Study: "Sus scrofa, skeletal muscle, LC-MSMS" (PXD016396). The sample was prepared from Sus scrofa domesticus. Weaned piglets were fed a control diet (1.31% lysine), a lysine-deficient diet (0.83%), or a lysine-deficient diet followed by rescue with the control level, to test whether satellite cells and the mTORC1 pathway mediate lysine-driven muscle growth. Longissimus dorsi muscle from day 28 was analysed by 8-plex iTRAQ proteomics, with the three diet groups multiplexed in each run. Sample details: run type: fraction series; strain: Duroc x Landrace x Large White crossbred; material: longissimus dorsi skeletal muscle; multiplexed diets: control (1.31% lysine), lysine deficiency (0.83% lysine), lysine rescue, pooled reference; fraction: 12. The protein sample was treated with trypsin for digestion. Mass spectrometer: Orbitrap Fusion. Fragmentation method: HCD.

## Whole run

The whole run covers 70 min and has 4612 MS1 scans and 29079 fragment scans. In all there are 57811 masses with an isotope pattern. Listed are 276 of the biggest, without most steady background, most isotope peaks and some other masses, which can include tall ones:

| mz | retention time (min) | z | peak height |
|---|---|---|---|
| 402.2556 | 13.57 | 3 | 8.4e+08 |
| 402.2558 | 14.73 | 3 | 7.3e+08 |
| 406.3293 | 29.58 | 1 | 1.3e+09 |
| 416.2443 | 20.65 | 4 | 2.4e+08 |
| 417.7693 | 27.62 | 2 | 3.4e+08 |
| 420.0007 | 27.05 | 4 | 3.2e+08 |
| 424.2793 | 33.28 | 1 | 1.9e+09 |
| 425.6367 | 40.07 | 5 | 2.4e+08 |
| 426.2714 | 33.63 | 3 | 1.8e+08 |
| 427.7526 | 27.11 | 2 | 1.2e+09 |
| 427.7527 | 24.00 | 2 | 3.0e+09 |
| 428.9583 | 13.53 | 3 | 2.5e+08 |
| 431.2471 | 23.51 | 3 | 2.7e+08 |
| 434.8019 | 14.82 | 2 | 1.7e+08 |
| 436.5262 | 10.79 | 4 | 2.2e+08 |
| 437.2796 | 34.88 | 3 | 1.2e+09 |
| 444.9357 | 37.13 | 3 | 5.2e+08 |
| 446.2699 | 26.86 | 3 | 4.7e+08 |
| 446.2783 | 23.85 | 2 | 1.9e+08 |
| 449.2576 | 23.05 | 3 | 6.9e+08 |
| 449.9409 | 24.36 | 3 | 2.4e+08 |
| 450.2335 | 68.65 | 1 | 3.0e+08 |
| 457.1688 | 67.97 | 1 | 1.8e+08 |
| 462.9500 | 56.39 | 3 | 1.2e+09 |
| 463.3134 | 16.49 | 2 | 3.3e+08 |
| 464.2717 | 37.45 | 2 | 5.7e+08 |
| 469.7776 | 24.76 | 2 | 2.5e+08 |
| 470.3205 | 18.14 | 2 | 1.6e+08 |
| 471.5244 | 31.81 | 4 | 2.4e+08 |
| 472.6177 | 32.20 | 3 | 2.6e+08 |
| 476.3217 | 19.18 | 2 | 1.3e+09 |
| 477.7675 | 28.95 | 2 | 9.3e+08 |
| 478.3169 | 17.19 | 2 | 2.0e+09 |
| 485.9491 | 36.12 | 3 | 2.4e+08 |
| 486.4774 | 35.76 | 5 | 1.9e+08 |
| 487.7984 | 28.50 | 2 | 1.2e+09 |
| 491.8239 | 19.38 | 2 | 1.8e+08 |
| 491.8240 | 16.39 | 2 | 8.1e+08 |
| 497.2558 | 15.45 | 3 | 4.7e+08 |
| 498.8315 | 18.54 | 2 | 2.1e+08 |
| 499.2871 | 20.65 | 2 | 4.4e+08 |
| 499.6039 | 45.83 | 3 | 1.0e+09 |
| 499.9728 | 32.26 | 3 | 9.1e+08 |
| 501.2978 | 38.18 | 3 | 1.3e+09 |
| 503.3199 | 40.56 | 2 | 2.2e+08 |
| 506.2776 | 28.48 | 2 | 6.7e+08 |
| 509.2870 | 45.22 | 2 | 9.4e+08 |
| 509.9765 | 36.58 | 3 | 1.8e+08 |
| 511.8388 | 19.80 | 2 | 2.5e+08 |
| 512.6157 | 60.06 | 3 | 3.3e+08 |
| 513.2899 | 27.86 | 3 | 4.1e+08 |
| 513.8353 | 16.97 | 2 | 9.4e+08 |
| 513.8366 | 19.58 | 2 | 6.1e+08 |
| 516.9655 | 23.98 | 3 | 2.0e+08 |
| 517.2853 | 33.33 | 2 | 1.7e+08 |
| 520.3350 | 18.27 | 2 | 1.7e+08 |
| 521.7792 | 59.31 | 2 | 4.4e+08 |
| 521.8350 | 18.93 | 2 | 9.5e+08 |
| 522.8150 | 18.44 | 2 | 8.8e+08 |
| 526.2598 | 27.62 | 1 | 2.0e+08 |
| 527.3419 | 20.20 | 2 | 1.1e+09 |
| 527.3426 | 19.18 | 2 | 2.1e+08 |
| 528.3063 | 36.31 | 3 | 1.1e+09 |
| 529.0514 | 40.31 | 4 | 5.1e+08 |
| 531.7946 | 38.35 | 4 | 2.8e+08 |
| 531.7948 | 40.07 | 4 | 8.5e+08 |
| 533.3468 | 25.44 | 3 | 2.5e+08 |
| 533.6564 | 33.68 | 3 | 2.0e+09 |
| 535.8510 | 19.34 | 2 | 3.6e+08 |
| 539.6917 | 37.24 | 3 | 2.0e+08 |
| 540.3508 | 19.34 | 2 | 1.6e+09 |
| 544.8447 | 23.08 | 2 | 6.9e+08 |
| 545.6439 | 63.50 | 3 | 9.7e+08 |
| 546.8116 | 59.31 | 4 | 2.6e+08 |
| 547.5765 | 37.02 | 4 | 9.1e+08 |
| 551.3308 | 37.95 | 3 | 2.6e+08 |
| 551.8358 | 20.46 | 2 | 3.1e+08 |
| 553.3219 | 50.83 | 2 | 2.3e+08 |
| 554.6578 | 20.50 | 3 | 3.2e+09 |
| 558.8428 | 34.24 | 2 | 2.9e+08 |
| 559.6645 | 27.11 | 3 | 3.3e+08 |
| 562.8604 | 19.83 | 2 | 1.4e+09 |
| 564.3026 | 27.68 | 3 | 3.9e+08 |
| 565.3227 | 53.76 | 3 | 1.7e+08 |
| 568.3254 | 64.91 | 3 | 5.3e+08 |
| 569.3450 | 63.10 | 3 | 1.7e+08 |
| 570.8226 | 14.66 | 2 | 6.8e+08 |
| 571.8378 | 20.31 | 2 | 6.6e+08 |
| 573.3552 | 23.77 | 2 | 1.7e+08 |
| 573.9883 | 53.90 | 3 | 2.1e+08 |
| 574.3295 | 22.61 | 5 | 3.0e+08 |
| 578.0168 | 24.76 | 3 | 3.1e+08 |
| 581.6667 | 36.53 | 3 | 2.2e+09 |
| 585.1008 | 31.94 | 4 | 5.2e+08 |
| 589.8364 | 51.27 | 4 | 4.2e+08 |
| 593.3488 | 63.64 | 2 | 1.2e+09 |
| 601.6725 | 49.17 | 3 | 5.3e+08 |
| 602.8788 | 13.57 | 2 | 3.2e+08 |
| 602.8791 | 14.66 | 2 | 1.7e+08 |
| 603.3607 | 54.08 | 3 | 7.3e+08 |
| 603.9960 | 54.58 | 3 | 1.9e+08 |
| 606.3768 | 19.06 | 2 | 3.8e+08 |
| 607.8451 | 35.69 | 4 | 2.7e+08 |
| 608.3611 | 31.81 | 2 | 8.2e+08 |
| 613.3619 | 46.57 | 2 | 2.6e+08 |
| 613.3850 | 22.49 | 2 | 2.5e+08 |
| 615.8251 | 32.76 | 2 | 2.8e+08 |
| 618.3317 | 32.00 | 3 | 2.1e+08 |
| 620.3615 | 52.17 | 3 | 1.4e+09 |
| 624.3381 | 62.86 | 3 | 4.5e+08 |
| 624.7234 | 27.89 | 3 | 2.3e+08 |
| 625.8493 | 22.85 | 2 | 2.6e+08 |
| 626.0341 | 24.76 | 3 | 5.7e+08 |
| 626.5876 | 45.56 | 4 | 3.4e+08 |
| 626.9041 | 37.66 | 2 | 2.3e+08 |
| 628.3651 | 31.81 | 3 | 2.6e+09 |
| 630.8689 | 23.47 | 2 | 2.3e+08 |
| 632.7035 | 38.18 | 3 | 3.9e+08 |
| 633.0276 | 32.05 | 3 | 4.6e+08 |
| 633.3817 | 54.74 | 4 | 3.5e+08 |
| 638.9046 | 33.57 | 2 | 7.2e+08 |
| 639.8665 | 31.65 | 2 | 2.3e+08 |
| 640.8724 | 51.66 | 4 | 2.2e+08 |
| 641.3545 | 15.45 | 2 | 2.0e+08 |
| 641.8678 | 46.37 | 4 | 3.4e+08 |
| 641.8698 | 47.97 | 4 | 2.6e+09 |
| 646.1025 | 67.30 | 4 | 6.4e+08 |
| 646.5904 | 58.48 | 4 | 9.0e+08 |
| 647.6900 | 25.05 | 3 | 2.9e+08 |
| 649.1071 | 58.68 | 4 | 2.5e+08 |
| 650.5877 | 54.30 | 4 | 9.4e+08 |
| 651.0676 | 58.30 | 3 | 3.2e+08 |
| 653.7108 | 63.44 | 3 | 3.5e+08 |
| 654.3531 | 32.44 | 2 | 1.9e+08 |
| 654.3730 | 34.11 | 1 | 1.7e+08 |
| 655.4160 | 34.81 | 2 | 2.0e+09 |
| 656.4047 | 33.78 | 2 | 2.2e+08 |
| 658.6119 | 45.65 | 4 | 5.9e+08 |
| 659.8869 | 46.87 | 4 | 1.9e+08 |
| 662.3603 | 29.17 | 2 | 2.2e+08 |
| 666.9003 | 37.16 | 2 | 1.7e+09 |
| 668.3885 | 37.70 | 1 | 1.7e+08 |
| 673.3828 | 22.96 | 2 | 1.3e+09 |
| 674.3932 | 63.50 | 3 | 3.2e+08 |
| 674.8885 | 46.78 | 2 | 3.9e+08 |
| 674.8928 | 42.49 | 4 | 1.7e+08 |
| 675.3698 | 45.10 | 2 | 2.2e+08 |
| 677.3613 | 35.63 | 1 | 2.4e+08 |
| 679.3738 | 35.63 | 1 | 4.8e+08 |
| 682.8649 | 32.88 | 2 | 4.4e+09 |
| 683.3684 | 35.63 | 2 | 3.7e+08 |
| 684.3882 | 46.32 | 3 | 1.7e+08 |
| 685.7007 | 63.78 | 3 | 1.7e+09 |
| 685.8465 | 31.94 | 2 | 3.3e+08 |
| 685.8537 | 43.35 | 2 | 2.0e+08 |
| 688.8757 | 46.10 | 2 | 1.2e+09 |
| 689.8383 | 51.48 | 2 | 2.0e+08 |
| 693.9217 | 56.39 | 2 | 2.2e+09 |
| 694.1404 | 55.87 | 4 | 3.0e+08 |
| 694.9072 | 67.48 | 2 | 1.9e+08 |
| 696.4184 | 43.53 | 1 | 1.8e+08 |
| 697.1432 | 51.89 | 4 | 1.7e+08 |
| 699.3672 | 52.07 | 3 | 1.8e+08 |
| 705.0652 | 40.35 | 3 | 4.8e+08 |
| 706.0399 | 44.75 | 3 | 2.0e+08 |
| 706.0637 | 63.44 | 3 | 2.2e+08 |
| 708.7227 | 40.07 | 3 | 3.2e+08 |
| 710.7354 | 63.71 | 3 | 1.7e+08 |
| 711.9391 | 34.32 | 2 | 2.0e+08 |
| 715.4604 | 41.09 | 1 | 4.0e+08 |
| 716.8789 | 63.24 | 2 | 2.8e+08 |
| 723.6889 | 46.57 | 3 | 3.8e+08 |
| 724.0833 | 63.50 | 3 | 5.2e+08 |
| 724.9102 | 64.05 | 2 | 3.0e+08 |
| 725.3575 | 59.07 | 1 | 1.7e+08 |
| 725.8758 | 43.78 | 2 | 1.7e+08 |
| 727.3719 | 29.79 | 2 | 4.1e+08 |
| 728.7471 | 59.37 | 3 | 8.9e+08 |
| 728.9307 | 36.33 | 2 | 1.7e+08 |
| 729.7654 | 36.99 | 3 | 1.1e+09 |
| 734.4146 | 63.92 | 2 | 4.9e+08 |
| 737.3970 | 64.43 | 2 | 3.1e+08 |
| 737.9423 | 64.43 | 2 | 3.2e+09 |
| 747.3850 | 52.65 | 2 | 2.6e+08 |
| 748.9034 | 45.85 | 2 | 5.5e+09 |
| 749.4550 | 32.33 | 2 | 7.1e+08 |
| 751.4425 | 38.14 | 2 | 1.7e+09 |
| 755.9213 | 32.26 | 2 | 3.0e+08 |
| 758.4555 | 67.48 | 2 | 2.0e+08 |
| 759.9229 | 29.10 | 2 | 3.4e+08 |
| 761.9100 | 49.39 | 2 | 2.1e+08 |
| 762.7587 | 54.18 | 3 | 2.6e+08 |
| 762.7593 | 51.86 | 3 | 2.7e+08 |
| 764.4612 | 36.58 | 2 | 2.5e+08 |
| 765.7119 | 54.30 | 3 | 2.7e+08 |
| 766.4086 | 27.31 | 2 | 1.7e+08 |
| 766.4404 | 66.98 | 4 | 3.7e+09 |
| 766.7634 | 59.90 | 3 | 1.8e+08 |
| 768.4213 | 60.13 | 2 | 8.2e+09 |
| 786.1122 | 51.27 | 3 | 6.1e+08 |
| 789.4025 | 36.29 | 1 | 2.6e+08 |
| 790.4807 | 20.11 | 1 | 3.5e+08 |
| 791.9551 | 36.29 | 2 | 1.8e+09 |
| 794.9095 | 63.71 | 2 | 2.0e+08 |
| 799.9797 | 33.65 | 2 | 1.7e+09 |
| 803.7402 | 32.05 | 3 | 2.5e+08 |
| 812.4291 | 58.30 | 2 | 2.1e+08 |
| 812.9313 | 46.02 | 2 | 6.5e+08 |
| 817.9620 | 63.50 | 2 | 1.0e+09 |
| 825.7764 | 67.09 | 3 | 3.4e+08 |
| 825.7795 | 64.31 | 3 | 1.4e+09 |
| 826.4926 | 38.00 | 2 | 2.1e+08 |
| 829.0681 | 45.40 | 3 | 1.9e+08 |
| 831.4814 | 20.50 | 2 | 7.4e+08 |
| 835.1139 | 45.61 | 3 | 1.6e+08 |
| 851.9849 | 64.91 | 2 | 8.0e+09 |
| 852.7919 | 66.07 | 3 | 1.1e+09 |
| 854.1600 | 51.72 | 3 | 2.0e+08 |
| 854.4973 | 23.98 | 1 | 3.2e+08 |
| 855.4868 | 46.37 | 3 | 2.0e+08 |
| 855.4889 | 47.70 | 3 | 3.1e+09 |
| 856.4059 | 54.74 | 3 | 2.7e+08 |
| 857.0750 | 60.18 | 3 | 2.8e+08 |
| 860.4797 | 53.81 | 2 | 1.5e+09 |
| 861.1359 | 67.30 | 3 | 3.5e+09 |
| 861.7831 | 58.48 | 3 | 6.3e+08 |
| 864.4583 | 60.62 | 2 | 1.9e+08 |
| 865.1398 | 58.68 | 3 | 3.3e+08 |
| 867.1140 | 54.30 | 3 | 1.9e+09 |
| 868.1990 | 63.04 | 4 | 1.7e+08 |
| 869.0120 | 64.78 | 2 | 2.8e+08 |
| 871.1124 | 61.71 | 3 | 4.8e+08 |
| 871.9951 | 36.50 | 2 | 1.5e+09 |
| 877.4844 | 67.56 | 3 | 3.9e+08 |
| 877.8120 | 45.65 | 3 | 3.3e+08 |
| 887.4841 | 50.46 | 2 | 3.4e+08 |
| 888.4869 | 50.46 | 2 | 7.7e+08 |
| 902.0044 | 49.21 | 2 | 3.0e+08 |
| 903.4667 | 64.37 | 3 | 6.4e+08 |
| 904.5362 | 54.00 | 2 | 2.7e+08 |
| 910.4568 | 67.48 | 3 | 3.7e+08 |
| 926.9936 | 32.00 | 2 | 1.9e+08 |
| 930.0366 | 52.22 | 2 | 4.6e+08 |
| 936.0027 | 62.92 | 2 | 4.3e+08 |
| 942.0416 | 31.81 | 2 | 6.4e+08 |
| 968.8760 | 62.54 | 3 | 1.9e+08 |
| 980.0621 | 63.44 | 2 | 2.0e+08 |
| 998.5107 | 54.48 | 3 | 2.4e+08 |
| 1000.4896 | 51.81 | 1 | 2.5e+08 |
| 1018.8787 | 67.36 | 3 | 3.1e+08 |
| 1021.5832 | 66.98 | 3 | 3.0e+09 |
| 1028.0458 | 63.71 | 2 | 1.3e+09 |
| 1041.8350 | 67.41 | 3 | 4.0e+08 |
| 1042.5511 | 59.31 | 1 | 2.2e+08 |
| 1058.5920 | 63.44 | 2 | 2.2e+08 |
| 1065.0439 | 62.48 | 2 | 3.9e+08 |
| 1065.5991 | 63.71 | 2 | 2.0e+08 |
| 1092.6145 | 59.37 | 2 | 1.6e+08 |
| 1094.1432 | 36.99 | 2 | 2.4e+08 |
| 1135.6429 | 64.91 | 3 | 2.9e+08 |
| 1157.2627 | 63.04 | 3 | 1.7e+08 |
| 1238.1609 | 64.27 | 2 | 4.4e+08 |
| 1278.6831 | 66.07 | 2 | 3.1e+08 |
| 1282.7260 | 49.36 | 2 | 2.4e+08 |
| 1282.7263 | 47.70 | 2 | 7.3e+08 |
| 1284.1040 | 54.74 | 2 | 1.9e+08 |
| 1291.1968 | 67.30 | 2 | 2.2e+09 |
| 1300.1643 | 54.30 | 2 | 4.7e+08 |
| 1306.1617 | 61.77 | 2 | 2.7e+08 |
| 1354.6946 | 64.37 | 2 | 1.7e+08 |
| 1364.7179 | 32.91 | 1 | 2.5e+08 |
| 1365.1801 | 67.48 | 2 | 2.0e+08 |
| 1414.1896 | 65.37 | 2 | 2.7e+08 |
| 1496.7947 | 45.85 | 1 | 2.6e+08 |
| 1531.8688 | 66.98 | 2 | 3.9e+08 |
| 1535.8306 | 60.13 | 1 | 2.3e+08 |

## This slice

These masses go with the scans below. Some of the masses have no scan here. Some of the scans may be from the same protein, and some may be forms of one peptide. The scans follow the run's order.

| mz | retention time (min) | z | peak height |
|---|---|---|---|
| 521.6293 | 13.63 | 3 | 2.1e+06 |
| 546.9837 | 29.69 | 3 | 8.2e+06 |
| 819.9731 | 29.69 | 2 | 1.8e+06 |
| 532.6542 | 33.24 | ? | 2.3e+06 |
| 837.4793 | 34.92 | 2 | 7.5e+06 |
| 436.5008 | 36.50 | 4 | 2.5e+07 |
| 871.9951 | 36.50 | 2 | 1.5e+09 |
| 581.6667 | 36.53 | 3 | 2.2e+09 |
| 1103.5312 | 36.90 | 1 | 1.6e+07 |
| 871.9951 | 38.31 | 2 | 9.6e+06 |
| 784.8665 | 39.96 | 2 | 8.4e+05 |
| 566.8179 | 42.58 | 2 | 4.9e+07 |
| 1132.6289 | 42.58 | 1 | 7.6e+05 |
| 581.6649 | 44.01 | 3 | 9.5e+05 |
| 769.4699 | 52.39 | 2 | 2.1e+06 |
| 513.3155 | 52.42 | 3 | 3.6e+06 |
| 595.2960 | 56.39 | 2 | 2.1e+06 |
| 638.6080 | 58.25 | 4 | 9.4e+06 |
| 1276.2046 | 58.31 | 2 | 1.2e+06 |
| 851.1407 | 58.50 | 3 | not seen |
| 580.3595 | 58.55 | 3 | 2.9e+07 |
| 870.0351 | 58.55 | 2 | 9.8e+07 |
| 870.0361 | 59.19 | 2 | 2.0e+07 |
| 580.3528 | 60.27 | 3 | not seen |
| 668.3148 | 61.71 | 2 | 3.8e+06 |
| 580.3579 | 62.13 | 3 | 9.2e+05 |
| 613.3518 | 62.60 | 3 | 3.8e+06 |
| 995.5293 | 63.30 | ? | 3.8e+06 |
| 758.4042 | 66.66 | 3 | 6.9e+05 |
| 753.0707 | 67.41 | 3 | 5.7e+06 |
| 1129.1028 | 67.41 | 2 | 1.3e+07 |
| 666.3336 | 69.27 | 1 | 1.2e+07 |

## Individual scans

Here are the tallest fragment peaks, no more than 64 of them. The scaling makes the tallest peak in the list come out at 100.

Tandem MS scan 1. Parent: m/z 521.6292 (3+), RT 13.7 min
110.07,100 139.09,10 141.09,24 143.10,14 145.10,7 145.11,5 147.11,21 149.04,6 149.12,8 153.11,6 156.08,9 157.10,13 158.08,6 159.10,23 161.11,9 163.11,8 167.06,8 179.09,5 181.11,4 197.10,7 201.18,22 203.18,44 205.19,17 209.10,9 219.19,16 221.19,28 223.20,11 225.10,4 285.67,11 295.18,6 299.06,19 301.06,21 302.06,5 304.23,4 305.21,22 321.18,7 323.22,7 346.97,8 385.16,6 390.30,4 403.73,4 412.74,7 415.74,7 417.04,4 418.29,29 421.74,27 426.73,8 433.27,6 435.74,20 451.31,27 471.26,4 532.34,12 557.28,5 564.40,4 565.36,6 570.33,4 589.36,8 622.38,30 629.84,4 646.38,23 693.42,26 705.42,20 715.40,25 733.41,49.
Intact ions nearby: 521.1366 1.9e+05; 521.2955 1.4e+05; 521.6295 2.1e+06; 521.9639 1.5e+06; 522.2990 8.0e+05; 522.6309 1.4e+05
What it could be:
* (+304.21)-INGGSHAGNK(+304.21), 0.99
From: Beta-enolase (ENO3, Q1KYT0)
Fragment ions: 110.07 = immonium H, 733.41 = b5, 622.38 = y3, 418.29 = b1, 451.31 = y1, 693.42 = y4, 715.40 = b5-H2O, 646.38 = b4, 435.74 = b6++, 705.42 = a5, 532.34 = b2, 209.10 = internal HA, 589.36 = b3, 426.73 = b6-H2O++, 197.10 = internal SH-CO, 415.74 = y5++, 390.30 = a1, 225.10 = internal SH, 181.11 = internal HA-CO, 471.26 = b7++

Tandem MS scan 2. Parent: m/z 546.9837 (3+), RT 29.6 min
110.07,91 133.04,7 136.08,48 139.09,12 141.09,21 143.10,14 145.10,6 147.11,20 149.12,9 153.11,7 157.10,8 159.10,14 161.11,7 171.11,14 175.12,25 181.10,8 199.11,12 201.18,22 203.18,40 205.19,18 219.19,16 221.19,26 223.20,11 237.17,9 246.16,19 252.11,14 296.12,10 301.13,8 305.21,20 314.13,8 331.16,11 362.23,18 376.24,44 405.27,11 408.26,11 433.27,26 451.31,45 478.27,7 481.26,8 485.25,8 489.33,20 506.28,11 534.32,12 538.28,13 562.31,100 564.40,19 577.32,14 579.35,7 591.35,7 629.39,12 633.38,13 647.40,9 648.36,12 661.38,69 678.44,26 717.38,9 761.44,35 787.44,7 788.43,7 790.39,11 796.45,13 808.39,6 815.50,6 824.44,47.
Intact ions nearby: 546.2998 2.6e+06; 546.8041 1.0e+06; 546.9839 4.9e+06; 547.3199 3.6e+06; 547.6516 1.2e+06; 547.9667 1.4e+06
What it could be:
* (+304.21)-GAEVYHNLK(+304.21), 0.99
From: a variant or close relative of Beta-enolase (ENO3, Q1KYT0)
Fragment ions: 562.31 = b3, 110.07 = immonium H, 661.38 = b4, 136.08 = immonium Y, 824.44 = b5, 451.31 = y1, 433.27 = b2, 678.44 = y3, 564.40 = y2, 362.23 = b1, 252.11 = internal HN, 633.38 = a4, 538.28 = b7++, 796.45 = a5, 534.32 = a3, 408.26 = y4++, 405.27 = a2, 301.13 = internal YH, 481.26 = b6++, 815.50 = y4

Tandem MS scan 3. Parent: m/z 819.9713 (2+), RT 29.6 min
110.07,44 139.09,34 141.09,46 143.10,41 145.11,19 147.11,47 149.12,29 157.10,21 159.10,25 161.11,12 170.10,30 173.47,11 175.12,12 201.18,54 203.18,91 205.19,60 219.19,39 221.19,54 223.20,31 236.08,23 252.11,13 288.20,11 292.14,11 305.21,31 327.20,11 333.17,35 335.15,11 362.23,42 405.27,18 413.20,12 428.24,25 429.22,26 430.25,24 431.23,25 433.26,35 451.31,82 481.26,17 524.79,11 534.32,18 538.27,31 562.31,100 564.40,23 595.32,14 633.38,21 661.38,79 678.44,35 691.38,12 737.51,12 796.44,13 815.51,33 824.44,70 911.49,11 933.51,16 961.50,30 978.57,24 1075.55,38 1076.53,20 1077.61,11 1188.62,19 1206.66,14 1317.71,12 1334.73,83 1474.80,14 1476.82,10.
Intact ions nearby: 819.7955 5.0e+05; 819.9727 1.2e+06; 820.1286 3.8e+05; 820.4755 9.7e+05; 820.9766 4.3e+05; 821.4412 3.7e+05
Same neutral mass as scan 2, in a different charge state and at about the same time. Shared peaks include scan 2's b4, b5, b6++, b7++, y1, y2, y3 and y4.
What it could be:
* (+304.21)-GAEVYHNLK(+304.21), 0.99
From: a variant or close relative of Beta-enolase (ENO3, Q1KYT0)
Fragment ions: 562.31 = b3, 451.31 = y1, 661.38 = b4, 824.44 = b5, 110.07 = immonium H, 362.23 = b1, 1075.55 = b7, 678.44 = y3, 433.26 = b2, 815.51 = y4, 538.27 = b7++, 961.50 = b6, 978.57 = y5, 564.40 = y2, 633.38 = a4, 1188.62 = b8, 405.27 = a2, 534.32 = a3, 481.26 = b6++, 595.32 = y7-NH3++, 1206.66 = y7, 796.44 = a5, 1077.61 = y6

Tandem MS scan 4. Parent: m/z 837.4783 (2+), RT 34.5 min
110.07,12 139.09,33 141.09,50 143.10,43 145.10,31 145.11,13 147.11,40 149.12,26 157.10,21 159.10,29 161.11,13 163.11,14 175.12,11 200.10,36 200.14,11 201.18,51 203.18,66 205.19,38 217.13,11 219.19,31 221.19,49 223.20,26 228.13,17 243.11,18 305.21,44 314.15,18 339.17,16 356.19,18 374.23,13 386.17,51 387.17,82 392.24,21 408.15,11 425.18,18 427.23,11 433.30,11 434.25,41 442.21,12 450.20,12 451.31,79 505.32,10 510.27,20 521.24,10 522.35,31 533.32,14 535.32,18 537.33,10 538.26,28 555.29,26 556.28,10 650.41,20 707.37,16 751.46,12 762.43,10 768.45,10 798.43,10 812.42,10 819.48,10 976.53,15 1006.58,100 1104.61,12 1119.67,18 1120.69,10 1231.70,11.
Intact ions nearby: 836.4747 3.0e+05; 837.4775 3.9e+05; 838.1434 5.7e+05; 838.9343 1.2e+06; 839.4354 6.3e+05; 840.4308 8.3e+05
What it could be:
* GAAQNIIPASTGAAK(+304.21), 0.99
From: Glyceraldehyde-3-phosphate dehydrogenase (GAPDH, P00355)
Fragment ions: 1006.58 = y8, 451.31 = y1, 200.10 = b3, 522.35 = y2, 538.26 = b6-NH3, 555.29 = b6, 650.41 = y4, 425.18 = b5-NH3, 1119.67 = y9, 356.19 = internal QNI, 442.21 = b5, 751.46 = y5, 505.32 = y2-NH3

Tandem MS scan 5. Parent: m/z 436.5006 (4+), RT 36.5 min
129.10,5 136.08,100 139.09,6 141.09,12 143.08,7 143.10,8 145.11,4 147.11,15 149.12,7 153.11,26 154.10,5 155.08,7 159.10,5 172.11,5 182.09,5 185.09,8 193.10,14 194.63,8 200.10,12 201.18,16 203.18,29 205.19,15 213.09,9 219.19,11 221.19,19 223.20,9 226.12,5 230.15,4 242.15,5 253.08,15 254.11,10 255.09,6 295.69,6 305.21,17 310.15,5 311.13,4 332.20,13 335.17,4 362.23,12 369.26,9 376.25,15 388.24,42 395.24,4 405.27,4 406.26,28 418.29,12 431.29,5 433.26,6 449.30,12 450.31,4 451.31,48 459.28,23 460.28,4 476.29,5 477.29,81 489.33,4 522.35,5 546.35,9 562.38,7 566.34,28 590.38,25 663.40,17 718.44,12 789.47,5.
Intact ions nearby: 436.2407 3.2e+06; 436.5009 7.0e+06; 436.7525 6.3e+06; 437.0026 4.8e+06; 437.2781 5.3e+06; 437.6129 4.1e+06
What it could be:
* (+304.21)-TAIQAAGYPDK(+304.21), 0.99
From: Beta-enolase (ENO3, Q1KYT0)
Fragment ions: 136.08 = immonium Y, 477.29 = b2, 451.31 = y1, 406.26 = b1, 566.34 = y2, 590.38 = b3, 459.28 = b2-H2O, 663.40 = y3, 332.20 = y3++, 718.44 = b4, 200.10 = internal QA, 449.30 = a2, 213.09 = internal PD, 185.09 = internal PD-CO, 143.08 = internal AA, 562.38 = a3, 172.11 = internal QA-CO, 242.15 = internal IQ, 789.47 = b5

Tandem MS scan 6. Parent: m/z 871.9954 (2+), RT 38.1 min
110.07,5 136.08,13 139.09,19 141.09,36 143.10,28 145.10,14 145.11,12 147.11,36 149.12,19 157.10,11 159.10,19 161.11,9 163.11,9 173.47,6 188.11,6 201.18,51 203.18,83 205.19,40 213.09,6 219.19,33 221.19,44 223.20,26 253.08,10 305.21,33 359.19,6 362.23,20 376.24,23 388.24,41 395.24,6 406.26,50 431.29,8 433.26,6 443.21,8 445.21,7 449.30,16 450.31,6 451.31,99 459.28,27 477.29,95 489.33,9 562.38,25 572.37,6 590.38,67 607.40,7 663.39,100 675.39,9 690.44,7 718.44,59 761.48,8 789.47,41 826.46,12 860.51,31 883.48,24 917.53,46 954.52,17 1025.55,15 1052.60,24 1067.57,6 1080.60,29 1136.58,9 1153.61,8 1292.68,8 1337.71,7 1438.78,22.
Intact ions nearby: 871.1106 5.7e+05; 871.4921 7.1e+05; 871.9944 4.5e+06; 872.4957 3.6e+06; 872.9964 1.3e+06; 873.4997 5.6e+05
Same neutral mass as scan 5, at another charge, but 2 min later. The peaks in common include that scan's b1, b2, b3, b4, b5, y1 and y3.
What it could be:
* (+304.21)-TAIQAAGYPDK(+304.21), 0.99
From: Beta-enolase (ENO3, Q1KYT0)
Fragment ions: 663.39 = y3, 451.31 = y1, 477.29 = b2, 590.38 = b3, 718.44 = b4, 406.26 = b1, 917.53 = b7, 789.47 = b5, 860.51 = b6, 1080.60 = b8, 459.28 = b2-H2O, 562.38 = a3, 883.48 = y5, 1052.60 = a8, 954.52 = y6, 449.30 = a2, 1025.55 = y7, 136.08 = immonium Y, 826.46 = y4, 1136.58 = y8-NH3, 1292.68 = b10, 1153.61 = y8, 761.48 = a5, 690.44 = a4, 213.09 = internal PD, 572.37 = b3-H2O

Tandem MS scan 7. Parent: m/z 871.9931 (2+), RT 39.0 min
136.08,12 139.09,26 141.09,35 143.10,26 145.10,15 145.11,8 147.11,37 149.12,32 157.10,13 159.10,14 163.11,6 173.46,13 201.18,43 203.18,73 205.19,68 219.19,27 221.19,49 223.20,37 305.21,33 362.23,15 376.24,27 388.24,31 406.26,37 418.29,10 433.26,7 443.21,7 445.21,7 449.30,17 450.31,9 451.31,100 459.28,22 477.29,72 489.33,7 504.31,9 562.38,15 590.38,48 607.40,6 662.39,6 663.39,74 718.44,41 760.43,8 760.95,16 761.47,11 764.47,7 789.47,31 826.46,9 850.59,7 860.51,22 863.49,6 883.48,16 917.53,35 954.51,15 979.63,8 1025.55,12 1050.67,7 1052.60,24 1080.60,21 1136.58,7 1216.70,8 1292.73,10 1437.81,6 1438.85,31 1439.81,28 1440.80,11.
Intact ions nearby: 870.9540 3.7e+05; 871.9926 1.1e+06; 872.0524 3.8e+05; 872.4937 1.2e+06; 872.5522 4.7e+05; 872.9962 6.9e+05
The same neutral mass as scan 5, in a different charge state, but 3 min later. Recurring here: scan 5's b1, b2, b3, b4, b5, y1 and y3.
What it could be:
* (+304.21)-TAIQAAGYPDK(+304.21), 0.99
From: Beta-enolase (ENO3, Q1KYT0)
Fragment ions: 451.31 = y1, 663.39 = y3, 477.29 = b2, 590.38 = b3, 718.44 = b4, 406.26 = b1, 917.53 = b7, 789.47 = b5, 1052.60 = a8, 860.51 = b6, 459.28 = b2-H2O, 1080.60 = b8, 449.30 = a2, 883.48 = y5, 954.51 = y6, 562.38 = a3, 136.08 = immonium Y, 1025.55 = y7, 826.46 = y4, 1136.58 = y8-NH3, 863.49 = p-NH3++

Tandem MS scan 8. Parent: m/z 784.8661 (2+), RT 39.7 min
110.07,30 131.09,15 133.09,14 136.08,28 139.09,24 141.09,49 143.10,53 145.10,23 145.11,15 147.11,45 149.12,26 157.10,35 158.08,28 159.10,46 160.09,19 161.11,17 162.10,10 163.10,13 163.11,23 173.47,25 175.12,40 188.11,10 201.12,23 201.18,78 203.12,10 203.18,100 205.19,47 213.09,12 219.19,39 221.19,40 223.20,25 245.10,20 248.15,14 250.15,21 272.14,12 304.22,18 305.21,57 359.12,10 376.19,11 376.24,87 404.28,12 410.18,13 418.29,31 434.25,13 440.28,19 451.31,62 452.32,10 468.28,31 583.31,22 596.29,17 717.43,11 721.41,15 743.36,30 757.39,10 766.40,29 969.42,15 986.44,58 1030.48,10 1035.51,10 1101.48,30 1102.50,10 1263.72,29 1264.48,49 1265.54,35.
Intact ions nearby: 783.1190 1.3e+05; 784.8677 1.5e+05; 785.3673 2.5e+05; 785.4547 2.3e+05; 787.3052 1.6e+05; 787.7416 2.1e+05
What it could be:
* (+304.21)-YDNEFGYSNR, 0.99
From: Glyceraldehyde-3-phosphate dehydrogenase (GAPDH, P00355)
Fragment ions: 986.44 = y8, 175.12 = y1, 468.28 = b1, 1101.48 = y9, 743.36 = y6, 136.08 = immonium Y, 583.31 = b2, 440.28 = a1, 596.29 = y5, 969.42 = y8-NH3, 272.14 = y2-NH3, 376.19 = y3, 1030.48 = b6

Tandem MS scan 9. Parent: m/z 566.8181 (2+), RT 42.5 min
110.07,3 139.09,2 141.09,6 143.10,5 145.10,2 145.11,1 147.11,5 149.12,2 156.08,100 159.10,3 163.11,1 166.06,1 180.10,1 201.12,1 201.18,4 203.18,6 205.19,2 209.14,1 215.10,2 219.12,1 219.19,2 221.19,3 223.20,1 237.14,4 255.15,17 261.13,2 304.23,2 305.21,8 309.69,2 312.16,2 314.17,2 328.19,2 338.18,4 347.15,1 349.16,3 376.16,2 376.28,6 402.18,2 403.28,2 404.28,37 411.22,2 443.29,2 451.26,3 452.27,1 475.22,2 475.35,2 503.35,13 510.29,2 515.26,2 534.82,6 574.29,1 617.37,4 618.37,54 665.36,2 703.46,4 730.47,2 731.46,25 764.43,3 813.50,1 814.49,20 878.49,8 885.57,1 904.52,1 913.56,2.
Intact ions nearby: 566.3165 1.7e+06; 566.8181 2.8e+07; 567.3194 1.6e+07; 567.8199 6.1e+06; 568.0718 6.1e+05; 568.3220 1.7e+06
What it could be:
* (+304.21)-VVDLM(+15.99)VH, 0.99
From: Glyceraldehyde-3-phosphate dehydrogenase (GAPDH, P00355)
Fragment ions: 156.08 = y1, 618.37 = b3, 404.28 = b1, 731.46 = b4, 814.49 = b5-CH4SO, 255.15 = y2, 503.35 = b2, 878.49 = b5, 376.28 = a1, 534.82 = p-CH4SO++, 237.14 = y2-H2O, 338.18 = y3-CH4SO, 703.46 = a4, 110.07 = immonium H, 215.10 = internal VD, 475.35 = a2, 665.36 = y6-CH4SO, 402.18 = y3, 328.19 = internal VDL, 913.56 = b6-CH4SO, 515.26 = y4, 261.13 = internal LM(+15.99)

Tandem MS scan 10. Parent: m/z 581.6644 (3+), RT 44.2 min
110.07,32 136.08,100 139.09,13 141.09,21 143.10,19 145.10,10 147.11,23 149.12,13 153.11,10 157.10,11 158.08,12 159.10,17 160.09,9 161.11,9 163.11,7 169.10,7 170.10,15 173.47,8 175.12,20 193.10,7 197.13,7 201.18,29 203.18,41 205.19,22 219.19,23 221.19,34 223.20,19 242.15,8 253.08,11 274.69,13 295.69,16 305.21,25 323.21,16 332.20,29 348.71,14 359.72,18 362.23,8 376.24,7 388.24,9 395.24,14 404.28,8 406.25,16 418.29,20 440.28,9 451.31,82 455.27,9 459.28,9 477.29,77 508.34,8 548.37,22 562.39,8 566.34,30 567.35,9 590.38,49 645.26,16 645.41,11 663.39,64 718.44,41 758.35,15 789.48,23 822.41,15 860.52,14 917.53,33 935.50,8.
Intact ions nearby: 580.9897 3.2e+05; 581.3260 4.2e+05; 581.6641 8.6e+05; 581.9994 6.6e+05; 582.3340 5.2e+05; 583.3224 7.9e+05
Same neutral mass as scan 7, in a different charge state, but 5 min later. Shared peaks include scan 7's b2, b3, b4, b5, b6, b7, y1 and y3.
What it could be:
* (+304.21)-TAIQAAGYPDK(+304.21), 0.99
From: Beta-enolase (ENO3, Q1KYT0)
Fragment ions: 136.08 = immonium Y, 451.31 = y1, 477.29 = b2, 663.39 = y3, 590.38 = b3, 718.44 = b4, 917.53 = b7, 566.34 = y2, 332.20 = y3++, 789.48 = b5, 406.25 = b1, 860.52 = b6, 459.28 = b2-H2O, 562.39 = a3, 242.15 = internal IQ

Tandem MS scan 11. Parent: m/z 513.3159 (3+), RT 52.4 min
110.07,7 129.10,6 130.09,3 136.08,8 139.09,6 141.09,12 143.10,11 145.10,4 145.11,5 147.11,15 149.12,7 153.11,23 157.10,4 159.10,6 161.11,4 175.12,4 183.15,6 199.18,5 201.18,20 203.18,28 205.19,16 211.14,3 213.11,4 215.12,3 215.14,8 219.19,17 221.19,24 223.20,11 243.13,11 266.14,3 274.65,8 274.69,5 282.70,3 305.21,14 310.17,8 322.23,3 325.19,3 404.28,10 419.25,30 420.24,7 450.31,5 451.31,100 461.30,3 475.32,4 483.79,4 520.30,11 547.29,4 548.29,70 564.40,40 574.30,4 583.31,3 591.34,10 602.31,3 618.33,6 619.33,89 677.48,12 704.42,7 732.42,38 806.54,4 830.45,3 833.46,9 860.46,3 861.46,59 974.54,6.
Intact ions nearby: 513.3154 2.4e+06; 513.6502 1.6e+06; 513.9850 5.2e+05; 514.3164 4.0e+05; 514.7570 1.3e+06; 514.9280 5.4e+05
What it could be:
* (+304.21)-NEALELLK(+304.21), 0.99
From: Beta-enolase (ENO3, Q1KYT0)
Fragment ions: 451.31 = y1, 619.33 = b3, 548.29 = b2, 861.46 = b5, 564.40 = y2, 732.42 = b4, 419.25 = b1, 677.48 = y3, 243.13 = internal LE, 520.30 = a2, 591.34 = a3, 833.46 = a5, 215.14 = internal LE-CO, 704.42 = a4, 974.54 = b6, 282.70 = y2++, 602.31 = b3-NH3

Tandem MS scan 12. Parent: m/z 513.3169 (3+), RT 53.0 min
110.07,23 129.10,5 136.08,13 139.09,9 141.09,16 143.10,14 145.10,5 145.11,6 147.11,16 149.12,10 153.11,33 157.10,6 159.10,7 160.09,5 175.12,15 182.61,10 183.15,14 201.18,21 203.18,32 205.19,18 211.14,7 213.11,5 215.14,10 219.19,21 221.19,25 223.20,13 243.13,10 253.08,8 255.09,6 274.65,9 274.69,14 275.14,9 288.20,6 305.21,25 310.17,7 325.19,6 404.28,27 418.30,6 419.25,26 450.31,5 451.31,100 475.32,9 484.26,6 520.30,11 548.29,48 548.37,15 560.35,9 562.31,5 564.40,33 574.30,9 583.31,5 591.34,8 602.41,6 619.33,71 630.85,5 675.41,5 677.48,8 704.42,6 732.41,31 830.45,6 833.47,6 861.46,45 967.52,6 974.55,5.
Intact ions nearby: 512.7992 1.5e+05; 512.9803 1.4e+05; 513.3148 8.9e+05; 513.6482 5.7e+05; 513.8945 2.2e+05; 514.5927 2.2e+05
Same precursor as scan 11. Recurring here: that scan's b1, b2, b3, b4, b5, y1, y2 and y3.
What it could be:
* (+304.21)-NEALELLK(+304.21), 0.99
From: Beta-enolase (ENO3, Q1KYT0)
Fragment ions: 451.31 = y1, 619.33 = b3, 548.29 = b2, 861.46 = b5, 564.40 = y2, 732.41 = b4, 419.25 = b1, 520.30 = a2, 560.35 = y7++, 677.48 = y3, 591.34 = a3, 833.47 = a5, 704.42 = a4

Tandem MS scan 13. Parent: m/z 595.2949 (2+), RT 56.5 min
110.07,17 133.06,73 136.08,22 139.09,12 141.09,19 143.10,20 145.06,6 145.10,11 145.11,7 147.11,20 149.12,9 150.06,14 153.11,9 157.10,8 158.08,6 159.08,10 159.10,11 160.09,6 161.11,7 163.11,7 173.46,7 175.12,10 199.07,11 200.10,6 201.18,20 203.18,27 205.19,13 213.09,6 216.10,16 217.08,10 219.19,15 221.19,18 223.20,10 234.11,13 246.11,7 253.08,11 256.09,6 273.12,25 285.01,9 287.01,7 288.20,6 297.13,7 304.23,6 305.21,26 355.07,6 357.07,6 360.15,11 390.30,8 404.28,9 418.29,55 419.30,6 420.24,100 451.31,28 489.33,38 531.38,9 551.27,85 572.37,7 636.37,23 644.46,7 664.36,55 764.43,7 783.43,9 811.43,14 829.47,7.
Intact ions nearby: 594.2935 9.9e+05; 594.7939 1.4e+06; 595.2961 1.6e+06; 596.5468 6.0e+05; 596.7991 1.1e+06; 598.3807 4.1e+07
What it could be:
* (+304.21)-LAM(+15.99)QEFM, 0.80
From: Beta-enolase (ENO3, Q1KYT0), if the peptide is right
Fragment ions: 418.29 = b1, 489.33 = b2, 636.37 = b3, 150.06 = y1, 390.30 = a1, 297.13 = y2, 764.43 = b4, 829.47 = b5-CH4SO, 572.37 = b3-CH4SO

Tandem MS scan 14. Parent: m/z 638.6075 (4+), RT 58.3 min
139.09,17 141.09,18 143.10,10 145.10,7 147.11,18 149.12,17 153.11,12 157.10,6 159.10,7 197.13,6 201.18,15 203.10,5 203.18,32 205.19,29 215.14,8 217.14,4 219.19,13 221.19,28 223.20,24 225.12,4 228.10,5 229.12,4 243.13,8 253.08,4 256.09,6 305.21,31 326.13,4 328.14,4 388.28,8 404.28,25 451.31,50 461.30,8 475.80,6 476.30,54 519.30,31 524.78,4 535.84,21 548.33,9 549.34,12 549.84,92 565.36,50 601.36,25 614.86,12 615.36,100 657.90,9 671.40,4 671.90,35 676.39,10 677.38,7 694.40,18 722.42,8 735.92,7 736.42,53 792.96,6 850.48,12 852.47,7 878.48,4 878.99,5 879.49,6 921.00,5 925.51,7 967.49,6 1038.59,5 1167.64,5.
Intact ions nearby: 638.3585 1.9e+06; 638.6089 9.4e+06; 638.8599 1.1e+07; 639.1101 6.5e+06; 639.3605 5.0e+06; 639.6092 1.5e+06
What it could be:
* (+304.21)-VDK(+304.21)FMIELDGTENK(+304.21), 0.99
From: Beta-enolase (ENO3, Q1KYT0)
Fragment ions: 615.36 = b5++, 549.84 = b4++, 476.30 = b3++, 736.42 = b7++, 565.36 = y2, 451.31 = y1, 671.90 = b6++, 519.30 = b2, 404.28 = b1, 694.40 = y3, 850.48 = b9++, 676.39 = y3-H2O, 548.33 = y2-NH3, 852.47 = y5, 792.96 = b8++, 967.49 = y6, 879.49 = b10++ M+1, 878.99 = b10++, 921.00 = b11-NH3++

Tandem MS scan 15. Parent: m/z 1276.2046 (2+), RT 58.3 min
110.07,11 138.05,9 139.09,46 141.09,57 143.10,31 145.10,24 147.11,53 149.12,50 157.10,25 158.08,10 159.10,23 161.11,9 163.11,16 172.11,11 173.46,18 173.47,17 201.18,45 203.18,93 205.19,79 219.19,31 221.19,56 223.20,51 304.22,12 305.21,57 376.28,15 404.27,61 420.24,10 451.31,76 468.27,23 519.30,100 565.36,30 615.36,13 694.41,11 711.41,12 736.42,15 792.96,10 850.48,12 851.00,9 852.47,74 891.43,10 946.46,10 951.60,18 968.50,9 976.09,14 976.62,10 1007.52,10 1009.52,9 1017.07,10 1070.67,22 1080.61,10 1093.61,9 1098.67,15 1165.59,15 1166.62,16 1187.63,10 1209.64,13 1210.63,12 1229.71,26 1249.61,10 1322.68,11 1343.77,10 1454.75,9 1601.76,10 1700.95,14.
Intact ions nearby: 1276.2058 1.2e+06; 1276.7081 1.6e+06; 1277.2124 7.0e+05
Same neutral mass as scan 14, in a different charge state and at about the same time. Shared peaks include scan 14's b2, b7++, b8++, b9++, y1, y2, y3 and y5.
What it could be:
* (+304.21)-VDK(+304.21)FMIELDGTENK(+304.21), 0.99
From: Beta-enolase (ENO3, Q1KYT0)
Fragment ions: 519.30 = b2, 451.31 = y1, 852.47 = y5, 404.27 = b1, 565.36 = y2, 1229.71 = b5, 1070.67 = a4, 951.60 = b3, 1098.67 = b4, 736.42 = b7++, 376.28 = a1, 1209.64 = y8, 711.41 = internal K(+304.21)FM, 850.48 = b9++, 1322.68 = y9, 694.41 = y3, 1017.07 = y12++, 792.96 = b8++

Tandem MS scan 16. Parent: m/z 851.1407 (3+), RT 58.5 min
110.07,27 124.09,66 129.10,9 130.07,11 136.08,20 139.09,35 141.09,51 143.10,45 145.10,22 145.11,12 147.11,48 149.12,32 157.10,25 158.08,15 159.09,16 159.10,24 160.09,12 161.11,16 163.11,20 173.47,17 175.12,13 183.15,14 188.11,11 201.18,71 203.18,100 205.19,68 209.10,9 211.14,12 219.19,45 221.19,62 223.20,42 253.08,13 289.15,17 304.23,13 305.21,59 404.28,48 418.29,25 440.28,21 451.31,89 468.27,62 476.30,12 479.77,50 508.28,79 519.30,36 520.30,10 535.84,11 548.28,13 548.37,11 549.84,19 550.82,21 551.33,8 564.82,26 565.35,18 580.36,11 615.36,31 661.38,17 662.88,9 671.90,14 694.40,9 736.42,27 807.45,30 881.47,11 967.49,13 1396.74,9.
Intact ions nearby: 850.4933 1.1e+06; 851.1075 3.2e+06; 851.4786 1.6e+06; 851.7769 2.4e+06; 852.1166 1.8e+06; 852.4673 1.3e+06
The same neutral mass as scan 14, at another charge and at about the same time. Recurring here: scan 14's b4++, b5++, b6++, b7++, y1, y2, y3 and y6.
What it could be:
* (+304.21)-VDK(+304.21)FMIELDGTENK(+304.21), 0.99
From: Beta-enolase (ENO3, Q1KYT0)
Fragment ions: 451.31 = y1, 305.21 = whole tag, 404.28 = b1, 519.30 = b2, 615.36 = b5++, 736.42 = b7++, 549.84 = b4++, 565.35 = y2, 671.90 = b6++, 967.49 = y6, 476.30 = b3++, 694.40 = y3

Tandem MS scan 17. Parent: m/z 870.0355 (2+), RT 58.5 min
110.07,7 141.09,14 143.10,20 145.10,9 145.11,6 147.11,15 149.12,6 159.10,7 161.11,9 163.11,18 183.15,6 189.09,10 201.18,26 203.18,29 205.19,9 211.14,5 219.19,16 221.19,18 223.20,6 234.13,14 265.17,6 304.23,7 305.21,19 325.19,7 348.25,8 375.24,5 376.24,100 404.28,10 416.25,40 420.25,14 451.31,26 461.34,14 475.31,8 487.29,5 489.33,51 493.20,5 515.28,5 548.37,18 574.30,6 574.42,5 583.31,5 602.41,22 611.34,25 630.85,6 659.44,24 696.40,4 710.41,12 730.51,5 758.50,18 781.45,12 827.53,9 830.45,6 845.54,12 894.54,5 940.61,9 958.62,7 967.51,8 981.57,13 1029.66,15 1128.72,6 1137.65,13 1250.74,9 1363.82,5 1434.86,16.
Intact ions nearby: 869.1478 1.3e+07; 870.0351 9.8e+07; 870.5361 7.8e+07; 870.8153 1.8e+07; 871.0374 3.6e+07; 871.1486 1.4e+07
What it could be:
* (+304.21)-AILGVSLAVC(+57.02)K(+304.21), 0.99
From: Beta-enolase (ENO3, Q1KYT0)
Fragment ions: 376.24 = b1, 489.33 = b2, 451.31 = y1, 611.34 = y2, 659.44 = b4, 602.41 = b3, 758.50 = b5, 1029.66 = b8, 461.34 = a2, 981.57 = y6, 1137.65 = y8, 710.41 = y3, 781.45 = y4, 845.54 = b6, 1250.74 = y9, 940.61 = b7-H2O, 827.53 = b6-H2O, 348.25 = a1, 958.62 = b7, 1128.72 = b9, 1363.82 = y10, 730.51 = a5, 574.42 = a3, 894.54 = y5

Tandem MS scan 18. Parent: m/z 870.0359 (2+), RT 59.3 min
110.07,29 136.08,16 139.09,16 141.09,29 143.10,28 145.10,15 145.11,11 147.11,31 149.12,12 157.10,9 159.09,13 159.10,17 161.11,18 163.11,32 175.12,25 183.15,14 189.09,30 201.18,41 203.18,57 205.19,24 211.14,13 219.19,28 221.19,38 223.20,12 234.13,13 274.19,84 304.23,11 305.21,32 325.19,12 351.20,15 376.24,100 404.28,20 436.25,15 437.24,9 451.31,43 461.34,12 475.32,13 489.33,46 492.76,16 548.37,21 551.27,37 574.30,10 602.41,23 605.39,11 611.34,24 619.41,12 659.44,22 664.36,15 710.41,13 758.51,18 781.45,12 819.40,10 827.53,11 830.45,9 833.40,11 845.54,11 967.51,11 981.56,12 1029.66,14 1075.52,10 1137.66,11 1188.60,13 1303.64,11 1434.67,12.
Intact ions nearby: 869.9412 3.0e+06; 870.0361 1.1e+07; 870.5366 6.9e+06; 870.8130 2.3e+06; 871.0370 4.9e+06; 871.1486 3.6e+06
The same precursor as scan 17. Shared peaks include that scan's b6, b8, y1, y2, y3, y4, y6 and y8.
What it could be:
* (+304.21)-AILGVSLAVC(+57.02)K(+304.21), 0.99
From: Beta-enolase (ENO3, Q1KYT0)
Fragment ions: 376.24 = b1, 489.33 = b2, 451.31 = y1, 611.34 = y2, 602.41 = b3, 659.44 = b4, 758.51 = b5, 1029.66 = b8, 710.41 = y3, 981.56 = y6, 781.45 = y4, 461.34 = a2, 845.54 = b6, 1137.66 = y8, 827.53 = b6-H2O

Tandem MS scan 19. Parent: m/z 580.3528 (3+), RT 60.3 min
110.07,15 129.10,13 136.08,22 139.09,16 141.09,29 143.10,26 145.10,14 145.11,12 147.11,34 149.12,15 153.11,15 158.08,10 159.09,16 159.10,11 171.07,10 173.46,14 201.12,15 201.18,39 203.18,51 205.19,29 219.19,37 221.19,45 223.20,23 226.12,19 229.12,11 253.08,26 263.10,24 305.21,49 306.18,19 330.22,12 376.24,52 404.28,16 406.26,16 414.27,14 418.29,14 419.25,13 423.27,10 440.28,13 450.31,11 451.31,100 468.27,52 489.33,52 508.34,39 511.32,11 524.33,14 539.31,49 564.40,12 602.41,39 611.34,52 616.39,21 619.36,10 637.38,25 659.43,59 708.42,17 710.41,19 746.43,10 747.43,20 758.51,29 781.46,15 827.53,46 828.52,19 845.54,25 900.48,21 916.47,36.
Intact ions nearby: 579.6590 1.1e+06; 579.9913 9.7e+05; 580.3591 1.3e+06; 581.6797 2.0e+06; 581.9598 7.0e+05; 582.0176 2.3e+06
The same neutral mass as scan 17, at another charge, but 2 min later. Recurring here: scan 17's b2, b3, b4, b5, b6, y1, y2 and y3.
What it could be:
* (+304.21)-AILGVSLAVC(+57.02)K(+304.21), 0.90
From: Beta-enolase (ENO3, Q1KYT0)
Fragment ions: 451.31 = y1, 659.43 = b4, 489.33 = b2, 611.34 = y2, 376.24 = b1, 827.53 = b6-H2O, 602.41 = b3, 758.51 = b5, 845.54 = b6, 710.41 = y3, 306.18 = y2++

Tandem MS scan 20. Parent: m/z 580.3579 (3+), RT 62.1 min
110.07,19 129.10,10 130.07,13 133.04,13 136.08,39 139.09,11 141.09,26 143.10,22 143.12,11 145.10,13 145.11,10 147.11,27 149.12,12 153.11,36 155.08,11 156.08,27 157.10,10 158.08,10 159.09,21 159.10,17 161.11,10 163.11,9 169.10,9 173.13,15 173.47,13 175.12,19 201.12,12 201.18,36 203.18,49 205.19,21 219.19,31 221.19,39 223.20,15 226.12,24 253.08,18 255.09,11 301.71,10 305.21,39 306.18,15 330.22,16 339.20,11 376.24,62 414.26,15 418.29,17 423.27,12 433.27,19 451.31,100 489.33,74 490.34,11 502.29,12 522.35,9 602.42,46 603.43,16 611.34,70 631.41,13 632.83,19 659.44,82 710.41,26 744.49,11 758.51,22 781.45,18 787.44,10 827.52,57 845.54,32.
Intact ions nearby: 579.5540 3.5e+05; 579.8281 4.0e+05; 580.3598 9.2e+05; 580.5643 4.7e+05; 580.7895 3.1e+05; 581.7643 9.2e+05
The same neutral mass as scan 17, in a different charge state, but 4 min later. Recurring here: scan 17's b3, b4, b5, b6, y1, y2, y3 and y4.
What it could be:
* (+304.21)-AILGVSLAVC(+57.02)K(+304.21), 0.99
From: Beta-enolase (ENO3, Q1KYT0)
Fragment ions: 451.31 = y1, 659.44 = b4, 489.33 = b2, 611.34 = y2, 376.24 = b1, 827.52 = b6-H2O, 602.42 = b3, 845.54 = b6, 710.41 = y3, 758.51 = b5, 781.45 = y4, 306.18 = y2++, 133.04 = immonium C(cam)

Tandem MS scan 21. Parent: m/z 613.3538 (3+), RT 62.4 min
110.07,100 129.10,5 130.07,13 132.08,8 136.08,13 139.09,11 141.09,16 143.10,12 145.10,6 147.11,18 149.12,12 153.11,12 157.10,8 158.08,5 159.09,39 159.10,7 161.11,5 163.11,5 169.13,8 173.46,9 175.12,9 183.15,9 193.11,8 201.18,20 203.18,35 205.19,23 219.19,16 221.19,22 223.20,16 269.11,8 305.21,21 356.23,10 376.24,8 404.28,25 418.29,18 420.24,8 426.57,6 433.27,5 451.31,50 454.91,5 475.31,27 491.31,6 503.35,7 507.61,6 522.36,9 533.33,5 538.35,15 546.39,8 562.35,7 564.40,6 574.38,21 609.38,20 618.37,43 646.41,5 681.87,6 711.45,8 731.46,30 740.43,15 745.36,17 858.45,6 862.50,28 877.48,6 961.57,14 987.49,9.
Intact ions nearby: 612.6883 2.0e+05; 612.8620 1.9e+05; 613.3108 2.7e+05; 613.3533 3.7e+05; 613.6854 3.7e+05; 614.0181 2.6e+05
Compared with scan 9, the neutral mass is about 705.42 Da heavier. Shared peaks include that scan's b1, b2, b3 and b4.
What it could be:
* (+304.21)-VVDLMVHMASK(+304.21), 0.99
From: Glyceraldehyde-3-phosphate dehydrogenase (GAPDH, P00355)
Fragment ions: 110.07 = immonium H, 451.31 = y1, 618.37 = b3, 731.46 = b4, 862.50 = b5, 404.28 = b1, 609.38 = y3, 740.43 = y4, 538.35 = y2, 961.57 = b6, 503.35 = b2, 877.48 = y5

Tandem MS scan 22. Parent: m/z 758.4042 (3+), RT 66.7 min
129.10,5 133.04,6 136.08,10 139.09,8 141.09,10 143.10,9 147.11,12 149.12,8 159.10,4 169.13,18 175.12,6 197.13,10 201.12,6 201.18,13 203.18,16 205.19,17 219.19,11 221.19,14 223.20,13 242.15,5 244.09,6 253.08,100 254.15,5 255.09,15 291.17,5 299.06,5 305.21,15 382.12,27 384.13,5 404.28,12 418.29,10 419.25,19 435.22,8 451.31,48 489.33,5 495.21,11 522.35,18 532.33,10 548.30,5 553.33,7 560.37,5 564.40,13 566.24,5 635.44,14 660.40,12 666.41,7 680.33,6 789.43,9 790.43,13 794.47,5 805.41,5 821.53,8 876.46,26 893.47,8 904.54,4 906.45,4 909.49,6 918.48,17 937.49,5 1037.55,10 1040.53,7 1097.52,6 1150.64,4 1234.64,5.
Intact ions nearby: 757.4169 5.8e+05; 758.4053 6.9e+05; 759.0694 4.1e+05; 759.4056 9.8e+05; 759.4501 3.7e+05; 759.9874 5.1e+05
What it could be:
* (+304.21)-LAM(+15.99)QEFMILPVGAETFR, 0.90
From: a variant or close relative of Beta-enolase (ENO3, Q1KYT0)
Fragment ions: 876.46 = y8, 418.29 = b1, 893.47 = b5, 1040.53 = b6, 175.12 = y1, 680.33 = y6, 489.33 = b2

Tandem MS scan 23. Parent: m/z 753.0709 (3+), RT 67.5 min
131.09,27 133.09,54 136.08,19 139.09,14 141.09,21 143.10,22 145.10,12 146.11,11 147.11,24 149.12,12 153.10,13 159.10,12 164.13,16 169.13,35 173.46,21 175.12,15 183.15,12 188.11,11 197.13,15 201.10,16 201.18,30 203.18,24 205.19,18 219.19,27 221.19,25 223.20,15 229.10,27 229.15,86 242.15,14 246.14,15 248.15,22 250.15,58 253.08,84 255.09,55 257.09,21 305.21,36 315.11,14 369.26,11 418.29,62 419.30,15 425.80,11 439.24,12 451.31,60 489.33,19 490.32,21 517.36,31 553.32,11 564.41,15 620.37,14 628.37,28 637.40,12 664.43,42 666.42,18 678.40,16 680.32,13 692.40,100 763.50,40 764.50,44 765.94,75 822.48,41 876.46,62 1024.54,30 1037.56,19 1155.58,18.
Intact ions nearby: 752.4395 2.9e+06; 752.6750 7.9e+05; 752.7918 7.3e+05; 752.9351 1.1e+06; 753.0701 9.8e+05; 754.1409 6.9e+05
Against scan 22, this peptide measures about 16.00 Da lighter. The peaks in common include scan 22's b1, b2, y1, y6 and y8. Shifted by that mass: scan 22's b6 to 1024.54.
What it could be:
* (+304.21)-LAMQEFMILPVGAETFR, 0.90
From: a variant or close relative of Beta-enolase (ENO3, Q1KYT0)
Fragment ions: 876.46 = y8, 418.29 = b1, 305.21 = whole tag, 1024.54 = b6, 489.33 = b2, 1155.58 = b7, 175.12 = y1, 620.37 = b3, 680.32 = y6

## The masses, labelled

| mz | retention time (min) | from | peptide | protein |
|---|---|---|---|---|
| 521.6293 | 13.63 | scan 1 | (+304.21)-INGGSHAGNK(+304.21) | ENO3 |
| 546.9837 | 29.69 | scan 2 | (+304.21)-GAEVYHNLK(+304.21) | a variant or close relative of ENO3 |
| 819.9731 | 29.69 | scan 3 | (+304.21)-GAEVYHNLK(+304.21) | a variant or close relative of ENO3 |
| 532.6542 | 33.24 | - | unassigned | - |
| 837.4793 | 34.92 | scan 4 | GAAQNIIPASTGAAK(+304.21) | GAPDH |
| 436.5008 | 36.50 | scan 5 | (+304.21)-TAIQAAGYPDK(+304.21) | ENO3 |
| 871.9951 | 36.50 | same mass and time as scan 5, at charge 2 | (+304.21)-TAIQAAGYPDK(+304.21) | ENO3 |
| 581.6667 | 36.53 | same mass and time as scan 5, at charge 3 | (+304.21)-TAIQAAGYPDK(+304.21) | ENO3 |
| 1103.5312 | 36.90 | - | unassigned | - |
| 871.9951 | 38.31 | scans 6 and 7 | (+304.21)-TAIQAAGYPDK(+304.21) | ENO3 |
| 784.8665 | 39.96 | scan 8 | (+304.21)-YDNEFGYSNR | GAPDH |
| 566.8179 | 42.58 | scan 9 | (+304.21)-VVDLM(+15.99)VH | GAPDH |
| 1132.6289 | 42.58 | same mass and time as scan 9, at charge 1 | (+304.21)-VVDLM(+15.99)VH | GAPDH |
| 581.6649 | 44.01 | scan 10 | (+304.21)-TAIQAAGYPDK(+304.21) | ENO3 |
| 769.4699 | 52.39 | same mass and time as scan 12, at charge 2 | (+304.21)-NEALELLK(+304.21) | ENO3 |
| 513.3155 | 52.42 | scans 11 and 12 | (+304.21)-NEALELLK(+304.21) | ENO3 |
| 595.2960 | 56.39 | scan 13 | (+304.21)-LAM(+15.99)QEFM (uncertain) | ENO3, if the peptide is right |
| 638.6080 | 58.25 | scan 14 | (+304.21)-VDK(+304.21)FMIELDGTENK(+304.21) | ENO3 |
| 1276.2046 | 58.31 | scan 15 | (+304.21)-VDK(+304.21)FMIELDGTENK(+304.21) | ENO3 |
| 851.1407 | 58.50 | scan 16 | (+304.21)-VDK(+304.21)FMIELDGTENK(+304.21) | ENO3 |
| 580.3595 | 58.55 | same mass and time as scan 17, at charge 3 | (+304.21)-AILGVSLAVC(+57.02)K(+304.21) | ENO3 |
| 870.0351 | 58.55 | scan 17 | (+304.21)-AILGVSLAVC(+57.02)K(+304.21) | ENO3 |
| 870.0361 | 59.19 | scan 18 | (+304.21)-AILGVSLAVC(+57.02)K(+304.21) | ENO3 |
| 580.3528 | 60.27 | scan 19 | (+304.21)-AILGVSLAVC(+57.02)K(+304.21) | ENO3 |
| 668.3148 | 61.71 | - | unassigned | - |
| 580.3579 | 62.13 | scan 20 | (+304.21)-AILGVSLAVC(+57.02)K(+304.21) | ENO3 |
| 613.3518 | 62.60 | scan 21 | (+304.21)-VVDLMVHMASK(+304.21) | GAPDH |
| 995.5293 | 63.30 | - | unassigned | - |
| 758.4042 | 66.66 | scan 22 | (+304.21)-LAM(+15.99)QEFMILPVGAETFR | a variant or close relative of ENO3 |
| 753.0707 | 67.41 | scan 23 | (+304.21)-LAMQEFMILPVGAETFR | a variant or close relative of ENO3 |
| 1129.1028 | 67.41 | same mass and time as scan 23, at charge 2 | (+304.21)-LAMQEFMILPVGAETFR | a variant or close relative of ENO3 |
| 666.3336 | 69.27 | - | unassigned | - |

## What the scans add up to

- Scans 1, 2, 3, 5, 6, 7, 10, 11, 12, 14, 15, 16, 17, 18, 19, 20, 22 and 23: 7 peptides of Beta-enolase (ENO3, Q1KYT0) or of its close relatives. Scan 13 may belong here too.
- Scans 4, 8, 9 and 21: 4 peptides of Glyceraldehyde-3-phosphate dehydrogenase (GAPDH, P00355). These scans cover residues 199-213 and 312-332 of its 333 residues.